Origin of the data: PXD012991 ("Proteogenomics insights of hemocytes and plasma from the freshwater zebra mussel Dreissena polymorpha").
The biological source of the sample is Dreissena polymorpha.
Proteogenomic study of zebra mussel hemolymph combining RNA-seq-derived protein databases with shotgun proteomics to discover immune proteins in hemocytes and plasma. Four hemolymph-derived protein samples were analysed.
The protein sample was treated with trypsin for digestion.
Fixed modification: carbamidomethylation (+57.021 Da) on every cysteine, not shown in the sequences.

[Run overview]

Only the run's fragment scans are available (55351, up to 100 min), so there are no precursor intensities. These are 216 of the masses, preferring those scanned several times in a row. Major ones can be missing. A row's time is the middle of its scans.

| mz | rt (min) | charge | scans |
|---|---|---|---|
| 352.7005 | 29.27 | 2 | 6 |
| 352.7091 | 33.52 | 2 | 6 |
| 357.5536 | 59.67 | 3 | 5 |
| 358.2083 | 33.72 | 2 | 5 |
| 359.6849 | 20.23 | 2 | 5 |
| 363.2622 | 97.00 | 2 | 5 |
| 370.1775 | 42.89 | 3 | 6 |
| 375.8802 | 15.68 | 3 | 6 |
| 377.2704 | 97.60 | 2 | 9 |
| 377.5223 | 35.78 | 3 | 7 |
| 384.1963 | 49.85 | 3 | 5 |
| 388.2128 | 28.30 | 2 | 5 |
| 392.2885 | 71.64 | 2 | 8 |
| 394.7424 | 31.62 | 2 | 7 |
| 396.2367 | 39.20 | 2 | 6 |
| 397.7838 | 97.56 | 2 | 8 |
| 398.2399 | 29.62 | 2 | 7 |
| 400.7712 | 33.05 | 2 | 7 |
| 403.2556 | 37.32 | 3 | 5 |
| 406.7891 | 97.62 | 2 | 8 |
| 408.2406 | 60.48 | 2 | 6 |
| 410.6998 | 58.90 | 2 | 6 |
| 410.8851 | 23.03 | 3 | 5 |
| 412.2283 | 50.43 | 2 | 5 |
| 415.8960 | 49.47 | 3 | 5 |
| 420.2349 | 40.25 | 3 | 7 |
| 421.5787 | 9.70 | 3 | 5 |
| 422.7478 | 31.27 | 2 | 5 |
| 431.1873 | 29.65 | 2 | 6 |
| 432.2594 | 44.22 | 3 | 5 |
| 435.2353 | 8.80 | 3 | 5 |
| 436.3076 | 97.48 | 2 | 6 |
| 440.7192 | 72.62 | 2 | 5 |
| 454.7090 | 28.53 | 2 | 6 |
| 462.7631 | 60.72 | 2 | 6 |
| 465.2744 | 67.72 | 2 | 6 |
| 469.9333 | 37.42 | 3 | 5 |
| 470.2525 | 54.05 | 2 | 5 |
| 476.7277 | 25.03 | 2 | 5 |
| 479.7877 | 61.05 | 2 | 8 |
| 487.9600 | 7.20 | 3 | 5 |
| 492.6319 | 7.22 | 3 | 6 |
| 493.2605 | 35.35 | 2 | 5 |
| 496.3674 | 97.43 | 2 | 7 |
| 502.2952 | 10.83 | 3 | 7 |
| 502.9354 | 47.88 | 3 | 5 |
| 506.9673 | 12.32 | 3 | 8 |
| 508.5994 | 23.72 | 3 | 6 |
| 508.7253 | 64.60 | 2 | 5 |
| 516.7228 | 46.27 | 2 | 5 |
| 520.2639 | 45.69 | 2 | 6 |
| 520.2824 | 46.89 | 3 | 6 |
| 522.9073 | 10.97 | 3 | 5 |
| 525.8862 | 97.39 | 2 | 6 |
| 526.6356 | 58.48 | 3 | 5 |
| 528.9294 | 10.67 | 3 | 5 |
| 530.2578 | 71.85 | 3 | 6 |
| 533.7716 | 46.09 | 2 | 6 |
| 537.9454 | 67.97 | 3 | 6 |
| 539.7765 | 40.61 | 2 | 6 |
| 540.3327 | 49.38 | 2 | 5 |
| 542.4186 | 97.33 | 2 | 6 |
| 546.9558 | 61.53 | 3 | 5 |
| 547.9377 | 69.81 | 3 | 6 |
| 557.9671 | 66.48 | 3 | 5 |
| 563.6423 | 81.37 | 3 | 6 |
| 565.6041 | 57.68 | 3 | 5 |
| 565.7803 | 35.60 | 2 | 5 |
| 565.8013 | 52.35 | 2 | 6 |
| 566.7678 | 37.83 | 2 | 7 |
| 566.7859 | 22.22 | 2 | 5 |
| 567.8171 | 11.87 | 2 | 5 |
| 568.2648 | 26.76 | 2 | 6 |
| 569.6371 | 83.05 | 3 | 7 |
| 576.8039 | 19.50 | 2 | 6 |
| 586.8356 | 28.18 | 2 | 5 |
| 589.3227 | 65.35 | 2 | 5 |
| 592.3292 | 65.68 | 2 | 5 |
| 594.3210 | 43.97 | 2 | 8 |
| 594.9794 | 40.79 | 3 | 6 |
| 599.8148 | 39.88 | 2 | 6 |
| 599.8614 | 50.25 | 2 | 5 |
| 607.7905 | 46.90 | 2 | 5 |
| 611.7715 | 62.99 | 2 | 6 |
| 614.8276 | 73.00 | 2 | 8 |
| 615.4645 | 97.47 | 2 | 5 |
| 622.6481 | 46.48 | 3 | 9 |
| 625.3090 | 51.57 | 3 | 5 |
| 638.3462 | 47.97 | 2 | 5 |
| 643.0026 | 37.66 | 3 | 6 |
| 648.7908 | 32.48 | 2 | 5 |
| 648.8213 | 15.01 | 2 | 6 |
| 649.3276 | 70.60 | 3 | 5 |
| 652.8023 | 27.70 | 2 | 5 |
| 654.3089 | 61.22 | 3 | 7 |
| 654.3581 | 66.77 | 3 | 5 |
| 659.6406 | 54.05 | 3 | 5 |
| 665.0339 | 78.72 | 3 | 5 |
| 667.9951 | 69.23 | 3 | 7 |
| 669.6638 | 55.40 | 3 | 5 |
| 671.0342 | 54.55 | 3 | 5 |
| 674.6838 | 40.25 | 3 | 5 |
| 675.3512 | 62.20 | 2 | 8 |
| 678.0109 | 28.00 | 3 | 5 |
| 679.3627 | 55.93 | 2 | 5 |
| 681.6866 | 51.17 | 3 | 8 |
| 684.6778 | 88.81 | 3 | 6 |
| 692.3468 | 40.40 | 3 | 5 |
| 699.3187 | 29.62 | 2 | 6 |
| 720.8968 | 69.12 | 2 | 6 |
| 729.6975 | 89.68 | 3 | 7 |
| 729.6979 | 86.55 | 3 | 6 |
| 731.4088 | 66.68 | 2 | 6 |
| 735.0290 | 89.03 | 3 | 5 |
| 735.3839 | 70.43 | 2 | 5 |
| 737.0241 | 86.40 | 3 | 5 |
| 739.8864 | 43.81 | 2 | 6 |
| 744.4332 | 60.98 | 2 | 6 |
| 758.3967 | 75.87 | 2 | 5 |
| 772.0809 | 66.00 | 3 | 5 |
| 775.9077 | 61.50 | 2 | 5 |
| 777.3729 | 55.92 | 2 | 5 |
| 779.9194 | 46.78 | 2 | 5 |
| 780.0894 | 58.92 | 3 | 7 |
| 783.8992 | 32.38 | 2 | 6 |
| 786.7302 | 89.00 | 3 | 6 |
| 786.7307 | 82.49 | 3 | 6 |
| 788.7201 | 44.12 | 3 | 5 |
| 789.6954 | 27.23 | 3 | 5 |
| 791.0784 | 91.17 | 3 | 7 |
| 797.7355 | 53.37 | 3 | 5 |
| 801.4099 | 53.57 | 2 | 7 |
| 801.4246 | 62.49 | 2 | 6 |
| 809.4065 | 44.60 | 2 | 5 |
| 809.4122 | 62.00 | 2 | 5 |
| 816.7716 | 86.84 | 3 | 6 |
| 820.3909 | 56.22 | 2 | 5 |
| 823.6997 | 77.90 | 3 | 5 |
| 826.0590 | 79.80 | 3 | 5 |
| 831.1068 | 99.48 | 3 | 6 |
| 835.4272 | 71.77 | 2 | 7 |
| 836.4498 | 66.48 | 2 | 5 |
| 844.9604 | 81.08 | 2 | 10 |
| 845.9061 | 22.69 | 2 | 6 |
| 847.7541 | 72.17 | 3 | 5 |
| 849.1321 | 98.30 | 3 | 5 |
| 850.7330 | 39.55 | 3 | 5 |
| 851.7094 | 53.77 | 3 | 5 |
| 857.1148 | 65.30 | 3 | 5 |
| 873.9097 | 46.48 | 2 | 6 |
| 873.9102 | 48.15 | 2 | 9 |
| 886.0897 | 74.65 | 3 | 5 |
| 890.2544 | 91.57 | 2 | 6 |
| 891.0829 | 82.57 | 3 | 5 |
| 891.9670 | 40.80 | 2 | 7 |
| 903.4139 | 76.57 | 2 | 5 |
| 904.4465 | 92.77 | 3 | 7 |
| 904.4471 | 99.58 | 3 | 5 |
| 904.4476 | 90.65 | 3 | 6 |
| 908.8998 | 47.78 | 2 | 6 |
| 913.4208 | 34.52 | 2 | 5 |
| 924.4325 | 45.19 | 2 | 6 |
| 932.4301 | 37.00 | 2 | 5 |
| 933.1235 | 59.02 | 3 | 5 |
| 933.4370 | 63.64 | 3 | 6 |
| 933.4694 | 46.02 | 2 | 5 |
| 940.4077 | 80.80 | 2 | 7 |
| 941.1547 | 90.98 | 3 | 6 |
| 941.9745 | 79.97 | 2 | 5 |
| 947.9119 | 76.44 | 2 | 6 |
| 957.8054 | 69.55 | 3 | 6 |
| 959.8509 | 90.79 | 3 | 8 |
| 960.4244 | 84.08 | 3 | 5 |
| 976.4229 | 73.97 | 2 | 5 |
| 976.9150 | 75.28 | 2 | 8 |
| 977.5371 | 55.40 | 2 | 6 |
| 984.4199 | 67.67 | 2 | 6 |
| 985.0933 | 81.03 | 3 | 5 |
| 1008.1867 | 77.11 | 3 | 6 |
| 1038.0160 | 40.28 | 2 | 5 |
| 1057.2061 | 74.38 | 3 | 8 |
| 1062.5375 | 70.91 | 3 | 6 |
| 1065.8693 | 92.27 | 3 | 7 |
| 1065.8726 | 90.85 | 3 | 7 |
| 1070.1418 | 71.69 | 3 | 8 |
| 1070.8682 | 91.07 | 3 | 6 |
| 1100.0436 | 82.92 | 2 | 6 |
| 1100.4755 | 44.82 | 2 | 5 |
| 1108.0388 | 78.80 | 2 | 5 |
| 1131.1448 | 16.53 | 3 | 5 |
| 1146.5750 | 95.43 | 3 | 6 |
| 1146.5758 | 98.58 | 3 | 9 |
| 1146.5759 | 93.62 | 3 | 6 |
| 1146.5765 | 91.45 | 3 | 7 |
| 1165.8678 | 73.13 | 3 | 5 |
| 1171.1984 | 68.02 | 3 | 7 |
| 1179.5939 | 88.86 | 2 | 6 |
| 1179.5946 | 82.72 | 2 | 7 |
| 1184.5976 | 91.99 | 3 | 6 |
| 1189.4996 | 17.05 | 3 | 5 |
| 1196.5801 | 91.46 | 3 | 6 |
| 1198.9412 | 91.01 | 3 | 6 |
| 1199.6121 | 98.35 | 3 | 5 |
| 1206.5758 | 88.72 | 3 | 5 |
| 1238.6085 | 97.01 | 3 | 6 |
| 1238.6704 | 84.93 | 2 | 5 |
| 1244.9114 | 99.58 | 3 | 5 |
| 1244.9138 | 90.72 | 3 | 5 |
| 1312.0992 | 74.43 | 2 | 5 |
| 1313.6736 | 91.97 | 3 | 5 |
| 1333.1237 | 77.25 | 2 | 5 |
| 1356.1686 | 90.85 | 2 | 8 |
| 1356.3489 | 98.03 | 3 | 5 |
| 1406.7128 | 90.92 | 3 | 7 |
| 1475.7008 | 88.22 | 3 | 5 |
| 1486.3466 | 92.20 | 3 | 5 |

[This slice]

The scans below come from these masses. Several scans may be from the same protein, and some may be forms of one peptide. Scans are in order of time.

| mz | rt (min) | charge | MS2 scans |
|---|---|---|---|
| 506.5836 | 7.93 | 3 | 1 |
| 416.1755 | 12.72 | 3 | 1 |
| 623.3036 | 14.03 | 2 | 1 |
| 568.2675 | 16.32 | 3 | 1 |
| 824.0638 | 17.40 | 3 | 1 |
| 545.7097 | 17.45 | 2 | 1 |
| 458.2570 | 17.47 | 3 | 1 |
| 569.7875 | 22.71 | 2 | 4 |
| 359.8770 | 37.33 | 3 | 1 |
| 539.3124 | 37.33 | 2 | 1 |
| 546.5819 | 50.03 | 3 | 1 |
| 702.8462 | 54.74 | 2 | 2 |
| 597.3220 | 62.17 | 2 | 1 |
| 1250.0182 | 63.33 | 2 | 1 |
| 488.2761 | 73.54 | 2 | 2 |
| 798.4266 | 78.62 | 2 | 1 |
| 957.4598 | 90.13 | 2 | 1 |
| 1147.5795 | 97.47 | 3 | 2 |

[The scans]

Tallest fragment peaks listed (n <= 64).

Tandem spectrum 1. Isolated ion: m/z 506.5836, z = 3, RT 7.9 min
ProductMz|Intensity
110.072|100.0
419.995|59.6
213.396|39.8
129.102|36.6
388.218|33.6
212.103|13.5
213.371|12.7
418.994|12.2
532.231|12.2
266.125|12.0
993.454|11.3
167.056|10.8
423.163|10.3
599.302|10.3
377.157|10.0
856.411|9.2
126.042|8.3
Call: HQEHPNIHHPGSK (probable)
Protein: EF-hand domain-containing protein (DPMN_012851, A0A9D4N384)
Ions assigned: 110.07 is immonium H, 129.10 is y1-H2O, 212.10 is internal-PN, 266.13 is b2, 377.16 is b3-H2O, 388.22 is y4, 532.23 is b4, 599.30 is internal-PNIHH, 856.41 is b7, 993.45 is b8

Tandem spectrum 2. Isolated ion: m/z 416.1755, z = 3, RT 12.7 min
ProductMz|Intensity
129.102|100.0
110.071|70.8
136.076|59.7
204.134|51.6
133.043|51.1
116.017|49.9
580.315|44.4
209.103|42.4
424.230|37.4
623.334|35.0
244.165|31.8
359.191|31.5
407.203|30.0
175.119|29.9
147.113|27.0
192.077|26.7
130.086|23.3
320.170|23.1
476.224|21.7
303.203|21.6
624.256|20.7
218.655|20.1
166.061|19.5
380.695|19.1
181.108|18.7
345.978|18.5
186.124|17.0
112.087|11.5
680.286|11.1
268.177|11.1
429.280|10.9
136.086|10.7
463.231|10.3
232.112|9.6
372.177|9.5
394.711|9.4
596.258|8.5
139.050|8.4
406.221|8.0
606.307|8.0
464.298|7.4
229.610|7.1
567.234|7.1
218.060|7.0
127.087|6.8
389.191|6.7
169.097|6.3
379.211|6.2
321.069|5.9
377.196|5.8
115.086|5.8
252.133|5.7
Call: RYSCGCCVGK (secure)
Protein: DUF4773 domain-containing protein (DPMN_181113, A0A9D4DBQ6)
Ions assigned: 112.09 is immonium R-NH3, 129.10 is y1-H2O, 130.09 is y1-NH3, 133.04 is immonium C(cam), 136.08 is immonium Y, 147.11 is y1, 186.12 is y2-H2O, 204.13 is y2, 303.20 is y3, 320.17 is b2, 379.21 is a3, 389.19 is b3-H2O, 407.20 is b3, 463.23 is y4, 567.23 is b4, 596.26 is a5, 624.26 is b5, 680.29 is y6

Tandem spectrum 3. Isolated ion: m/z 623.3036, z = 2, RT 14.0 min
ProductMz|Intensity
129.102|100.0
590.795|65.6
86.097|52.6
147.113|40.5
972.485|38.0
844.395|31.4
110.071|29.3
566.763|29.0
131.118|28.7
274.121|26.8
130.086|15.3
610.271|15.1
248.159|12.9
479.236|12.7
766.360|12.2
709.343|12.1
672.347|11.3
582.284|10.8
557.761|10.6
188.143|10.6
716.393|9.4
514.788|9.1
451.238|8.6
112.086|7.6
Call: ICKGDHWTTK (probable)
Protein: Eukaryotic translation initiation factor 3 subunit G (DPMN_152219, A0A9D4J7Q0)
Ions assigned: 86.10 is immonium L/I, 110.07 is immonium H, 129.10 is y1-H2O, 130.09 is y1-NH3, 147.11 is y1, 248.16 is y2, 274.12 is b2, 557.76 is y9-H2O++, 566.76 is y9++, 672.35 is y5, 844.40 is y7, 972.49 is y8

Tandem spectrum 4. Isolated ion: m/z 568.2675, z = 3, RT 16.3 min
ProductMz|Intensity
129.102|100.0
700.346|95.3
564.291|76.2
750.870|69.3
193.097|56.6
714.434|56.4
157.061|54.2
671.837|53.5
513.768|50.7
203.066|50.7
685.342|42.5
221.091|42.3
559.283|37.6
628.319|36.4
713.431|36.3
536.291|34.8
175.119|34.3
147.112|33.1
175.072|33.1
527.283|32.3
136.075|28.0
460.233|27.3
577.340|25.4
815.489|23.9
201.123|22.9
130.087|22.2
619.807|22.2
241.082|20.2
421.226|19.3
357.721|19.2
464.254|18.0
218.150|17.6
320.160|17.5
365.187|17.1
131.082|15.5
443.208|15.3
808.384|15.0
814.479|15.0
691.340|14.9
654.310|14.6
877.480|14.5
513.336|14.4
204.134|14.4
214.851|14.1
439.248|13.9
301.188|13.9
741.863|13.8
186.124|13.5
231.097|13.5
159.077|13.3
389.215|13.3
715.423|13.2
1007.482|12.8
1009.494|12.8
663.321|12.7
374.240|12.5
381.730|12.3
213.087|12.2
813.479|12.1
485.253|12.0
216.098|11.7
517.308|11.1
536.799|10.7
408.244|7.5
Call: SDTGSQTGQRPQPGMR (secure)
Protein: small monomeric GTPase (DPMN_187821, A0A9D4DSA8)
Ions assigned: 131.08 is internal-TG-CO, 159.08 is internal-TG, 175.07 is a2, 175.12 is y1, 203.07 is b2, 216.10 is internal-SQ, 421.23 is y7++, 443.21 is y4-NH3, 460.23 is y4, 485.25 is y8++, 513.77 is y9++, 564.29 is y10++, 619.81 is y11-NH3++, 628.32 is y11++, 663.32 is y12-NH3++, 671.84 is y12++, 685.34 is y6, 691.34 is y13-H2O++, 700.35 is y13++, 741.86 is y14-H2O++, 750.87 is y14++, 808.38 is y15++, 1009.49 is y9-NH3

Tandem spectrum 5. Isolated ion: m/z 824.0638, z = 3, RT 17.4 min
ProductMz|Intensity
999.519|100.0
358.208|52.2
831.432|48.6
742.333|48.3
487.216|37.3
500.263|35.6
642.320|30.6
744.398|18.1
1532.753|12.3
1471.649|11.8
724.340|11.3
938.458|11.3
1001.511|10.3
Call: KQDDPGTPVGGGSSSTPASGGGSKPGGK (probable)
Protein: Eukaryotic translation initiation factor 3 subunit G (DPMN_152219, A0A9D4J7Q0)
Ions assigned: 358.21 is y4, 487.22 is b4, 500.26 is y12++, 742.33 is b7, 744.40 is y9, 831.43 is y10, 938.46 is b9, 999.52 is y12, 1471.65 is b16

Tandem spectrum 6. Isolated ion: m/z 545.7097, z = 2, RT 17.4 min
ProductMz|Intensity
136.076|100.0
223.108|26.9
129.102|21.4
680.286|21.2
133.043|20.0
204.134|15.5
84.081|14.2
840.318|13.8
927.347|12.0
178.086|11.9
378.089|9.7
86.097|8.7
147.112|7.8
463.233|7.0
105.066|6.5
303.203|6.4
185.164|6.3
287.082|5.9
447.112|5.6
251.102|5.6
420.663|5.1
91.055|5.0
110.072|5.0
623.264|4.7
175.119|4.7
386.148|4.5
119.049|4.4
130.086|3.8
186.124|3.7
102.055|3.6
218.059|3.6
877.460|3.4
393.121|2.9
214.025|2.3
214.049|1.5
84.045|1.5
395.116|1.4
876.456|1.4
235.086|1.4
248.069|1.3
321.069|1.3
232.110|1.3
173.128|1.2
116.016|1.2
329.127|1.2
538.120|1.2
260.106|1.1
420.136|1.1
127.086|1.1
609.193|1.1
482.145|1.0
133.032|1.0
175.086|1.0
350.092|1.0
Compared with scan 2, the neutral mass is about 156.10 Da lighter. The peaks in common include that scan's y1, y2, y3, y4 and y6. Shifted by that mass: scan 2's b3 to 251.10 (b2 here).
Call: YSCGCCVGK (secure)
Protein: DUF4773 domain-containing protein (DPMN_181113, A0A9D4DBQ6)
Ions assigned: 84.08 is immonium K-NH3, 129.10 is y1-H2O, 130.09 is y1-NH3, 133.04 is immonium C(cam), 136.08 is immonium Y, 147.11 is y1, 186.12 is y2-H2O, 204.13 is y2, 218.06 is internal-CG, 223.11 is a2, 232.11 is internal-CV-CO, 248.07 is internal-SC, 251.10 is b2, 260.11 is internal-CV, 303.20 is y3, 321.07 is internal-CC, 378.09 is internal-CGC, 393.12 is b3-H2O, 420.14 is internal-CCV, 420.66 is y7++, 463.23 is y4, 538.12 is internal-CGCC, 623.26 is y5, 680.29 is y6, 840.32 is y7, 927.35 is y8

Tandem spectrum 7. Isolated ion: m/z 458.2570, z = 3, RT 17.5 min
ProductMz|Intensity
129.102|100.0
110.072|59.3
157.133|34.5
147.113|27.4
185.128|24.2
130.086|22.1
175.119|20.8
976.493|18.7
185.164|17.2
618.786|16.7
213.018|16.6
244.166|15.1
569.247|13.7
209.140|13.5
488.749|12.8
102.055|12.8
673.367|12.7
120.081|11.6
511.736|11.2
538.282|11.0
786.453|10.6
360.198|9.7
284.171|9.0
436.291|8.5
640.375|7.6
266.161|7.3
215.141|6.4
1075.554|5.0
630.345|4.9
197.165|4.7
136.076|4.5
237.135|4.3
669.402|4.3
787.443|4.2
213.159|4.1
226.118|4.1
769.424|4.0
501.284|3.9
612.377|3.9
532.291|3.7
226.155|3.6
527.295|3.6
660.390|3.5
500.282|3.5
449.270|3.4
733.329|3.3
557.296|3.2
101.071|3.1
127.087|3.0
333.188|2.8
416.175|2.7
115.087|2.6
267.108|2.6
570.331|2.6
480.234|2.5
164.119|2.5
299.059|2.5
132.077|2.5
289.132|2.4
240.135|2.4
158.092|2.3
Call: IAIVSNDKCKPK (secure)
Protein: ATP-binding cassette sub-family E member 1 (DPMN_111831, A0A9D4KFP3)
Ions assigned: 129.10 is y1-H2O, 130.09 is y1-NH3, 147.11 is y1, 157.13 is a2, 185.13 is b2, 226.16 is y2-H2O, 244.17 is y2, 416.18 is internal-VSND, 480.23 is y8-NH3++, 488.75 is y8++, 532.29 is y4, 538.28 is y9++, 630.35 is y11++, 660.39 is y5, 976.49 is y8, 1075.55 is y9

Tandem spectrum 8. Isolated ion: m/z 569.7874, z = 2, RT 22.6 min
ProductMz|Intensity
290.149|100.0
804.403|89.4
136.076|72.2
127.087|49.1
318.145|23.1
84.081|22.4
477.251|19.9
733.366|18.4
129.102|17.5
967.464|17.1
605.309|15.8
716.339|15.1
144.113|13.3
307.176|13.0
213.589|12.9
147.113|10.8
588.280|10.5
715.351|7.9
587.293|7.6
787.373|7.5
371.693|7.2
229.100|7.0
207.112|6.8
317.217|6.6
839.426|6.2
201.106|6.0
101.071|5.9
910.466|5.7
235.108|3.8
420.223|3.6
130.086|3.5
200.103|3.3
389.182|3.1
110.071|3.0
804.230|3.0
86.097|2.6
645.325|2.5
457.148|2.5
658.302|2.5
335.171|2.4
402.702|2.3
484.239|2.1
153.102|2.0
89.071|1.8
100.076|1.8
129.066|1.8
Call: no peptide assigned

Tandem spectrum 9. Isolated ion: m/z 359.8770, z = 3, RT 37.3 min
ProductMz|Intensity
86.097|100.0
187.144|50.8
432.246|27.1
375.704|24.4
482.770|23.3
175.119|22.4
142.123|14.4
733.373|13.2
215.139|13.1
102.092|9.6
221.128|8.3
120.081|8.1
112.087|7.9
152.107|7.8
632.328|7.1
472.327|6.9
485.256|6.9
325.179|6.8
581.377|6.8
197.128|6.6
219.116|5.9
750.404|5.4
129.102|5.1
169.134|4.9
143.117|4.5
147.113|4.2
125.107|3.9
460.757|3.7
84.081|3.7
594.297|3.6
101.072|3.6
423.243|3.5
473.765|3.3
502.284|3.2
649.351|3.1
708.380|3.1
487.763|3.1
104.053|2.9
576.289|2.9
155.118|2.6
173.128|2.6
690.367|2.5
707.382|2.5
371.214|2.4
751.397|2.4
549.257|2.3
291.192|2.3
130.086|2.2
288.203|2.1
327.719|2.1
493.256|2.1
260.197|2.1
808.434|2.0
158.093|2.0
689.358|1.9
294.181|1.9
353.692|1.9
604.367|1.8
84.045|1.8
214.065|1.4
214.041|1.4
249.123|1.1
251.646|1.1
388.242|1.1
Call: LTITFNGRR (secure)
Protein: DUF4773 domain-containing protein (DPMN_181113, A0A9D4DBQ6)
Ions assigned: 86.10 is immonium L/I, 112.09 is immonium R-NH3, 120.08 is immonium F, 158.09 is y1-NH3, 175.12 is y1, 187.14 is a2, 197.13 is b2-H2O, 215.14 is b2, 221.13 is internal-TF-CO, 249.12 is internal-TF, 251.65 is y4++, 325.18 is y5++, 371.21 is y3-NH3, 375.70 is y6++, 388.24 is y3, 423.24 is y7-H2O++, 432.25 is y7++, 473.77 is y8-H2O++, 482.77 is y8++, 485.26 is y4-NH3, 502.28 is y4, 632.33 is y5-NH3, 649.35 is y5, 733.37 is y6-NH3, 750.40 is y6

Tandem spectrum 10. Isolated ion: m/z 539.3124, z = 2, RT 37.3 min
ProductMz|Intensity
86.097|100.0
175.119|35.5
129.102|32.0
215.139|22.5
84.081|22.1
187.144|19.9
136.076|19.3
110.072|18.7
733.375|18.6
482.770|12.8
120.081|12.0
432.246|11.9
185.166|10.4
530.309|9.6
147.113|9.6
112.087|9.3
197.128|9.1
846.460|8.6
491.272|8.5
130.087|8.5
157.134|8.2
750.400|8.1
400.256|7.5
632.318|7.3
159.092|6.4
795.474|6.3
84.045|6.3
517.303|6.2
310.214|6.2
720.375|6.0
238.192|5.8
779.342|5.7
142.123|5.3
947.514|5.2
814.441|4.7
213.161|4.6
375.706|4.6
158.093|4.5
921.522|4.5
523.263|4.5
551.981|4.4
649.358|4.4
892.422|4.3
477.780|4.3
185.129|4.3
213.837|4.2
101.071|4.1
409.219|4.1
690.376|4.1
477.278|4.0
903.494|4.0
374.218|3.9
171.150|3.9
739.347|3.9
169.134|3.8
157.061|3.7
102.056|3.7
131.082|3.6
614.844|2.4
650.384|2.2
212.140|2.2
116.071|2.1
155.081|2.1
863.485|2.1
The same neutral mass as scan 9, at another charge and at about the same time. The peaks in common include scan 9's b2, y1, y5, y6, y6++, y7++ and y8++.
Call: LTITFNGRR (secure)
Protein: DUF4773 domain-containing protein (DPMN_181113, A0A9D4DBQ6)
Ions assigned: 86.10 is immonium L/I, 112.09 is immonium R-NH3, 120.08 is immonium F, 158.09 is y1-NH3, 175.12 is y1, 187.14 is a2, 197.13 is b2-H2O, 215.14 is b2, 310.21 is b3-H2O, 375.71 is y6++, 432.25 is y7++, 482.77 is y8++, 530.31 is precursor-H2O++, 649.36 is y5, 690.38 is b6, 733.38 is y6-NH3, 750.40 is y6, 846.46 is y7-NH3, 863.49 is y7, 947.51 is y8-NH3

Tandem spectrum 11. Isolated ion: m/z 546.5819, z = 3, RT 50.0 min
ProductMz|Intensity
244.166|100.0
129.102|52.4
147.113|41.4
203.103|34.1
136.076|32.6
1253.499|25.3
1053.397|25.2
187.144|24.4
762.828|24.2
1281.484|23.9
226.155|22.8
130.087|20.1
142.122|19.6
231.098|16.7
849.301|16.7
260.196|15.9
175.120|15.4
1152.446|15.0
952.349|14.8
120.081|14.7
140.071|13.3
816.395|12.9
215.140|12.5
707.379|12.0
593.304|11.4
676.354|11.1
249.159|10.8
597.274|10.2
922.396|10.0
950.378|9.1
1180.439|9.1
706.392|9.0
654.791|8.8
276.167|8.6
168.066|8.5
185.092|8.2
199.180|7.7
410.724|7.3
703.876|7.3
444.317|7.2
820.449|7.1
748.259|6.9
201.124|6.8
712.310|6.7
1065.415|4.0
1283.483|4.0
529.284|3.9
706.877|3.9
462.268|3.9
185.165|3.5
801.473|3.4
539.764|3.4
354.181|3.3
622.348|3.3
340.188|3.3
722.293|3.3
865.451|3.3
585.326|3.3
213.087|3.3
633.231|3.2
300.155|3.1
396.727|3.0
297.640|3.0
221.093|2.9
Call: ITDDDRMDFGPMPK (secure)
Protein: DUF4773 domain-containing protein (DPMN_181113, A0A9D4DBQ6)
Ions assigned: 120.08 is immonium F, 129.10 is y1-H2O, 130.09 is y1-NH3, 147.11 is y1, 187.14 is a2, 215.14 is b2, 226.16 is y2-H2O, 244.17 is y2, 529.28 is y5, 539.76 is y9++, 597.27 is y10++, 654.79 is y11++, 676.35 is y6, 712.31 is y12++, 762.83 is y13++

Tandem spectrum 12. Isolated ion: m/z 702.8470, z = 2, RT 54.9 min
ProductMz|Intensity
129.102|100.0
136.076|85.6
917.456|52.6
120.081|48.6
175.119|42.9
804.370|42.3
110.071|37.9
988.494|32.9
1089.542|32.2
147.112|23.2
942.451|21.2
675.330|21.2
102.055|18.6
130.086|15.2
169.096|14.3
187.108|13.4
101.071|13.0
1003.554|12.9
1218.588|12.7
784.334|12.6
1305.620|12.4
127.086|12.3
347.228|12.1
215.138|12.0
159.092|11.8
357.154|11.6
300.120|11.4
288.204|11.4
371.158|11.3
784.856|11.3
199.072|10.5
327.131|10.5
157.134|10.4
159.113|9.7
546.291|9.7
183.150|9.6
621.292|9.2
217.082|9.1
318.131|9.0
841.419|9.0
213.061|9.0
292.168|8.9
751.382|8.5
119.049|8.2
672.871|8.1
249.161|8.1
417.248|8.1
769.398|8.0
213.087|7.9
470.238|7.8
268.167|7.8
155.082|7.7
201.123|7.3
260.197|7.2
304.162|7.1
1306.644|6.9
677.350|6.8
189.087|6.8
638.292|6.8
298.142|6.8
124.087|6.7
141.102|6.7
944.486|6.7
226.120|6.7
Call: VSETALEEEIER (secure)
Protein: ATP-binding cassette sub-family E member 1 (DPMN_111831, A0A9D4KFP3)
Ions assigned: 102.06 is immonium E, 159.11 is a2, 169.10 is b2-H2O, 175.12 is y1, 187.11 is b2, 298.14 is b3-H2O, 300.12 is internal-SET-H2O, 304.16 is y2, 318.13 is internal-SET, 417.25 is y3, 546.29 is y4, 675.33 is y5, 804.37 is y6, 917.46 is y7, 988.49 is y8, 1089.54 is y9, 1218.59 is y10, 1305.62 is y11

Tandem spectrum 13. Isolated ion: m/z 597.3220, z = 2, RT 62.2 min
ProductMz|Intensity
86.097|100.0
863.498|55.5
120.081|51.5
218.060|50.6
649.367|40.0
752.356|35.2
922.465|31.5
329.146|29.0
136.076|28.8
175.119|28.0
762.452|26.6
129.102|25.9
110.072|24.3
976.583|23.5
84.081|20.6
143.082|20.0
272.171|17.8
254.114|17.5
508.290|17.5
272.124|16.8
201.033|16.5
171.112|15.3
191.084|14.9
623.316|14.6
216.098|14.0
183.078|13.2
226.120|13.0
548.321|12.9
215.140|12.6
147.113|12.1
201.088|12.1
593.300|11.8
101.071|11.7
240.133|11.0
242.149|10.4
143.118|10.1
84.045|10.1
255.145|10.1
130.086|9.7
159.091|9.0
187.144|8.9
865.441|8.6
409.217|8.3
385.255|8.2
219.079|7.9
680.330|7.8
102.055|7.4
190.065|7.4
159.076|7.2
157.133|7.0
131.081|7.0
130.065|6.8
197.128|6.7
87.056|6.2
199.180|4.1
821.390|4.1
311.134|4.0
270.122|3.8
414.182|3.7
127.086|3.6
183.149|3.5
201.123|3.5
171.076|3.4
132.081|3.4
Call: GCITLTYLPR (secure)
Protein: DUF4773 domain-containing protein (DPMN_181113, A0A9D4DBQ6)
Ions assigned: 86.10 is immonium L/I, 136.08 is immonium Y, 175.12 is y1, 187.14 is internal-IT-CO, 190.07 is a2, 197.13 is internal-IT-H2O, 215.14 is internal-IT, 218.06 is b2, 255.15 is y2-NH3, 272.17 is y2, 385.26 is y3, 414.18 is b4-H2O, 548.32 is y4, 649.37 is y5, 762.45 is y6, 863.50 is y7, 922.47 is b8, 976.58 is y8

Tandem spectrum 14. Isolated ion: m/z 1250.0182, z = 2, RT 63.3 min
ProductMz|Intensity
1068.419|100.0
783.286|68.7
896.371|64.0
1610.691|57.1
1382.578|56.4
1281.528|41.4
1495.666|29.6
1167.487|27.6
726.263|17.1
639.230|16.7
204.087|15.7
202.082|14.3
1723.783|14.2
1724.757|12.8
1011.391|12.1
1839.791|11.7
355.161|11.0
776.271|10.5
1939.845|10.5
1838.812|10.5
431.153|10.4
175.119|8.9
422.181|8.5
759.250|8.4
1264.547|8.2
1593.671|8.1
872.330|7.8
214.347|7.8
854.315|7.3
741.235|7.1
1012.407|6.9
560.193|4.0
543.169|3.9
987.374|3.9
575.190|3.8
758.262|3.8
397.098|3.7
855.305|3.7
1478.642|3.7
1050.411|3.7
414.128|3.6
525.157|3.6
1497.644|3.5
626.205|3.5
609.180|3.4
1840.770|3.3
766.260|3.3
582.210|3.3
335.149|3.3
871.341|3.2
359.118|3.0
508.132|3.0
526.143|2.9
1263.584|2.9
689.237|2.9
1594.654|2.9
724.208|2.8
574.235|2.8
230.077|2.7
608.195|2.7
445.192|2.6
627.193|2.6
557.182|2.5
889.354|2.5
Call: SNNDETDIDLTNVGDIGSGCSCR (secure)
Protein: DUF4773 domain-containing protein (DPMN_181113, A0A9D4DBQ6)
Ions assigned: 175.12 is y1, 202.08 is b2, 230.08 is internal-ND, 335.15 is y2, 359.12 is internal-NDE, 414.13 is b4-NH3, 422.18 is y3, 431.15 is b4, 445.19 is internal-TDID, 543.17 is b5-NH3, 560.19 is b5, 582.21 is y4, 639.23 is y5, 726.26 is y6, 758.26 is b7-H2O, 759.25 is b7-NH3, 766.26 is y7-NH3, 776.27 is b7, 783.29 is y7, 871.34 is b8-H2O, 872.33 is b8-NH3, 889.35 is b8, 896.37 is y8, 1011.39 is y9, 1050.41 is y10-H2O, 1068.42 is y10, 1167.49 is y11, 1281.53 is y12, 1382.58 is y13, 1478.64 is y14-NH3, 1495.67 is y14, 1593.67 is y15-NH3, 1610.69 is y15, 1723.78 is y16, 1838.81 is y17, 1939.85 is y18

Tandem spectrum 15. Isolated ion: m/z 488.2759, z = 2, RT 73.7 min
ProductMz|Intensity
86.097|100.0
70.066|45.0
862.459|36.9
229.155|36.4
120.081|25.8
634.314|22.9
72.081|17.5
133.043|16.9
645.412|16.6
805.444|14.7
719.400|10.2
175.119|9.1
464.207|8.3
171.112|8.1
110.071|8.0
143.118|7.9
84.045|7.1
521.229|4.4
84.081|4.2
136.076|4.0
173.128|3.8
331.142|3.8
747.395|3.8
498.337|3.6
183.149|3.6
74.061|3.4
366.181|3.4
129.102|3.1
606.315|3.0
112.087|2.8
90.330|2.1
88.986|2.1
Call: LGCFRIPI (secure)
Protein: DUF4773 domain-containing protein (DPMN_181113, A0A9D4DBQ6)
Ions assigned: 70.07 is immonium P, 86.10 is immonium L/I, 112.09 is immonium R-NH3, 120.08 is immonium F, 133.04 is immonium C(cam), 143.12 is a2, 171.11 is b2, 229.16 is y2, 331.14 is b3, 464.21 is internal-CFR, 498.34 is y4, 521.23 is internal-GCFR, 606.32 is a5, 634.31 is b5, 645.41 is y5, 719.40 is a6, 747.40 is b6, 805.44 is y6, 862.46 is y7

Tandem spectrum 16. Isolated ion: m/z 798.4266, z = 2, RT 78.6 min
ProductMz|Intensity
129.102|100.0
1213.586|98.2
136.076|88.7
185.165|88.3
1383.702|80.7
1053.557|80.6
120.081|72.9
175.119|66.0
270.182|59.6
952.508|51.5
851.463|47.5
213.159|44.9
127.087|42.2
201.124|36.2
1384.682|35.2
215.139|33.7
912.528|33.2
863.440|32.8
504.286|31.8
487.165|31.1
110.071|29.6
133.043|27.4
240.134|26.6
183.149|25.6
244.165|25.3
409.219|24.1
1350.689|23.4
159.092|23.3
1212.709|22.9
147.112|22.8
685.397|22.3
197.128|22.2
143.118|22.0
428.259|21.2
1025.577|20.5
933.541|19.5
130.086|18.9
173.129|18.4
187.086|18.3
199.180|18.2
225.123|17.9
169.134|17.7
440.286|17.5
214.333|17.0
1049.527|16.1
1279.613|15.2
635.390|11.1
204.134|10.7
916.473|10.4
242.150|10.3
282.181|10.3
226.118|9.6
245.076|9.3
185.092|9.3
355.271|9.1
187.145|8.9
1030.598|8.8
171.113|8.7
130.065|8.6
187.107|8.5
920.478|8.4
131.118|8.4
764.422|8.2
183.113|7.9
Call: LVGLCTTSELLSFR (secure)
Protein: Exonuclease domain-containing protein (DPMN_074593, A0A9D4BKT2)
Ions assigned: 120.08 is immonium F, 133.04 is immonium C(cam), 143.12 is internal-GL-CO, 171.11 is internal-GL, 173.13 is internal-LS-CO, 175.12 is y1, 183.11 is internal-LS-H2O, 185.17 is a2, 201.12 is internal-LS, 213.16 is b2, 270.18 is b3, 409.22 is y3, 635.39 is y5, 764.42 is y6, 851.46 is y7, 952.51 is y8, 1053.56 is y9, 1213.59 is y10, 1383.70 is y12

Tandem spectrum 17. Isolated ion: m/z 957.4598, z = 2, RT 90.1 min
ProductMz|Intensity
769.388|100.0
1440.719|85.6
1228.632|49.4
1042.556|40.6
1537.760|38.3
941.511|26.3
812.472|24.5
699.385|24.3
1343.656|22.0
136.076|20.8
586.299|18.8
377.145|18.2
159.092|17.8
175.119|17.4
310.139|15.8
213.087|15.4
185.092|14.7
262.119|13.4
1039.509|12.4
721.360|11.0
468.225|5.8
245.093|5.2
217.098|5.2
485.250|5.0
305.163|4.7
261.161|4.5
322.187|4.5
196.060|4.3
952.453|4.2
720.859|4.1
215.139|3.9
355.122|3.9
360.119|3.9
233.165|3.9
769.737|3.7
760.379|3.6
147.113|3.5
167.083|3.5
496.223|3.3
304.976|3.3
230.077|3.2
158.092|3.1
Call: FNDPPDWTEILTYFR (secure)
Protein: ATP-binding cassette sub-family E member 1 (DPMN_111831, A0A9D4KFP3)
Ions assigned: 136.08 is immonium Y, 158.09 is y1-NH3, 159.09 is immonium W, 175.12 is y1, 185.09 is internal-DP-CO, 213.09 is internal-DP, 215.14 is internal-LT, 230.08 is internal-ND, 245.09 is b2-NH3, 262.12 is b2, 305.16 is y2-NH3, 310.14 is internal-DPP, 322.19 is y2, 360.12 is b3-NH3, 377.15 is b3, 468.23 is y3-NH3, 485.25 is y3, 586.30 is y4, 699.39 is y5, 720.86 is y11++, 760.38 is y12-H2O++, 769.39 is y12++, 812.47 is y6, 941.51 is y7, 1042.56 is y8, 1228.63 is y9, 1343.66 is y10, 1440.72 is y11, 1537.76 is y12

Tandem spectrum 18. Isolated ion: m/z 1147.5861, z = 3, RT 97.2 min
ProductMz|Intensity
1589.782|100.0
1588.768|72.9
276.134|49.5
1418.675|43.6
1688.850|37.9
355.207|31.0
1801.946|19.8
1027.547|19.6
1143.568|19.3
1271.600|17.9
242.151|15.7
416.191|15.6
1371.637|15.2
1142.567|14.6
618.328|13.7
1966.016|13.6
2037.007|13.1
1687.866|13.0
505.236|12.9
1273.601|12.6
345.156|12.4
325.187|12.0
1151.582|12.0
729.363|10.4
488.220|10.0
Call: unassigned
Some peaks fit a peptide that may have been co-isolated: FQSAAIGALQEASEAYLVGLFEDTNLCAIHAK, charge 3, m/z 1146.57; its peaks: 276.13 is b2, 355.21 is y3, 618.33 is b6, 1142.57 is y10, 1271.60 is y11, 1418.68 is y12

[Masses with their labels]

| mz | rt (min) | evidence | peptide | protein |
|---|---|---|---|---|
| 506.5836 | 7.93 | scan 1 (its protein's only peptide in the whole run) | HQEHPNIHHPGSK | EF-hand domain-containing protein (A0A9D4N384) (rests on one peptide) |
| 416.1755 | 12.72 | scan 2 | RYSCGCCVGK | DUF4773 domain-containing protein (A0A9D4DBQ6) |
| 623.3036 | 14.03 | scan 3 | ICKGDHWTTK | Eukaryotic translation initiation factor 3 subunit G (A0A9D4J7Q0) |
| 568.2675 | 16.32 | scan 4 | SDTGSQTGQRPQPGMR | small monomeric GTPase (A0A9D4DSA8) |
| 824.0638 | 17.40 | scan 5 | KQDDPGTPVGGGSSSTPASGGGSKPGGK | Eukaryotic translation initiation factor 3 subunit G (A0A9D4J7Q0) |
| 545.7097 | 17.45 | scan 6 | YSCGCCVGK | DUF4773 domain-containing protein (A0A9D4DBQ6) |
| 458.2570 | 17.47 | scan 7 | IAIVSNDKCKPK | ATP-binding cassette sub-family E member 1 (A0A9D4KFP3) |
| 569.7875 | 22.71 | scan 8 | unassigned | - |
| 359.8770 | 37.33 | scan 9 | LTITFNGRR | DUF4773 domain-containing protein (A0A9D4DBQ6) |
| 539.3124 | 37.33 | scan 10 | LTITFNGRR | DUF4773 domain-containing protein (A0A9D4DBQ6) |
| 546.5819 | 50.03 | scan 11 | ITDDDRMDFGPMPK | DUF4773 domain-containing protein (A0A9D4DBQ6) |
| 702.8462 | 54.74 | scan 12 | VSETALEEEIER | ATP-binding cassette sub-family E member 1 (A0A9D4KFP3) |
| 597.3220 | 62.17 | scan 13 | GCITLTYLPR | DUF4773 domain-containing protein (A0A9D4DBQ6) |
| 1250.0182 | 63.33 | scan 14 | SNNDETDIDLTNVGDIGSGCSCR | DUF4773 domain-containing protein (A0A9D4DBQ6) |
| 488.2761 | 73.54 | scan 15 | LGCFRIPI | DUF4773 domain-containing protein (A0A9D4DBQ6) |
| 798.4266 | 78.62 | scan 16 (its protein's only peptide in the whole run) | LVGLCTTSELLSFR | Exonuclease domain-containing protein (A0A9D4BKT2) (rests on one peptide) |
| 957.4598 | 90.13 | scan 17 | FNDPPDWTEILTYFR | ATP-binding cassette sub-family E member 1 (A0A9D4KFP3) |
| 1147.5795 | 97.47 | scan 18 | unassigned | - |

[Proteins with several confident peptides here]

- Scans 2, 6, 9, 10, 11, 13, 14 and 15: 7 peptides of DUF4773 domain-containing protein (DPMN_181113, A0A9D4DBQ6). These scans cover residues 80-112, 129-138, 144-152, 214-221 and 230-243 of its 311 residues.
- Scans 3 and 5: 2 peptides of Eukaryotic translation initiation factor 3 subunit G (DPMN_152219, A0A9D4J7Q0). These scans cover residues 134-143 and 240-267 of its 375 residues.
- Scans 7, 12 and 17: 3 peptides of ATP-binding cassette sub-family E member 1 (DPMN_111831, A0A9D4KFP3). These scans cover residues 18-29, 144-158 and 343-354 of its 620 residues.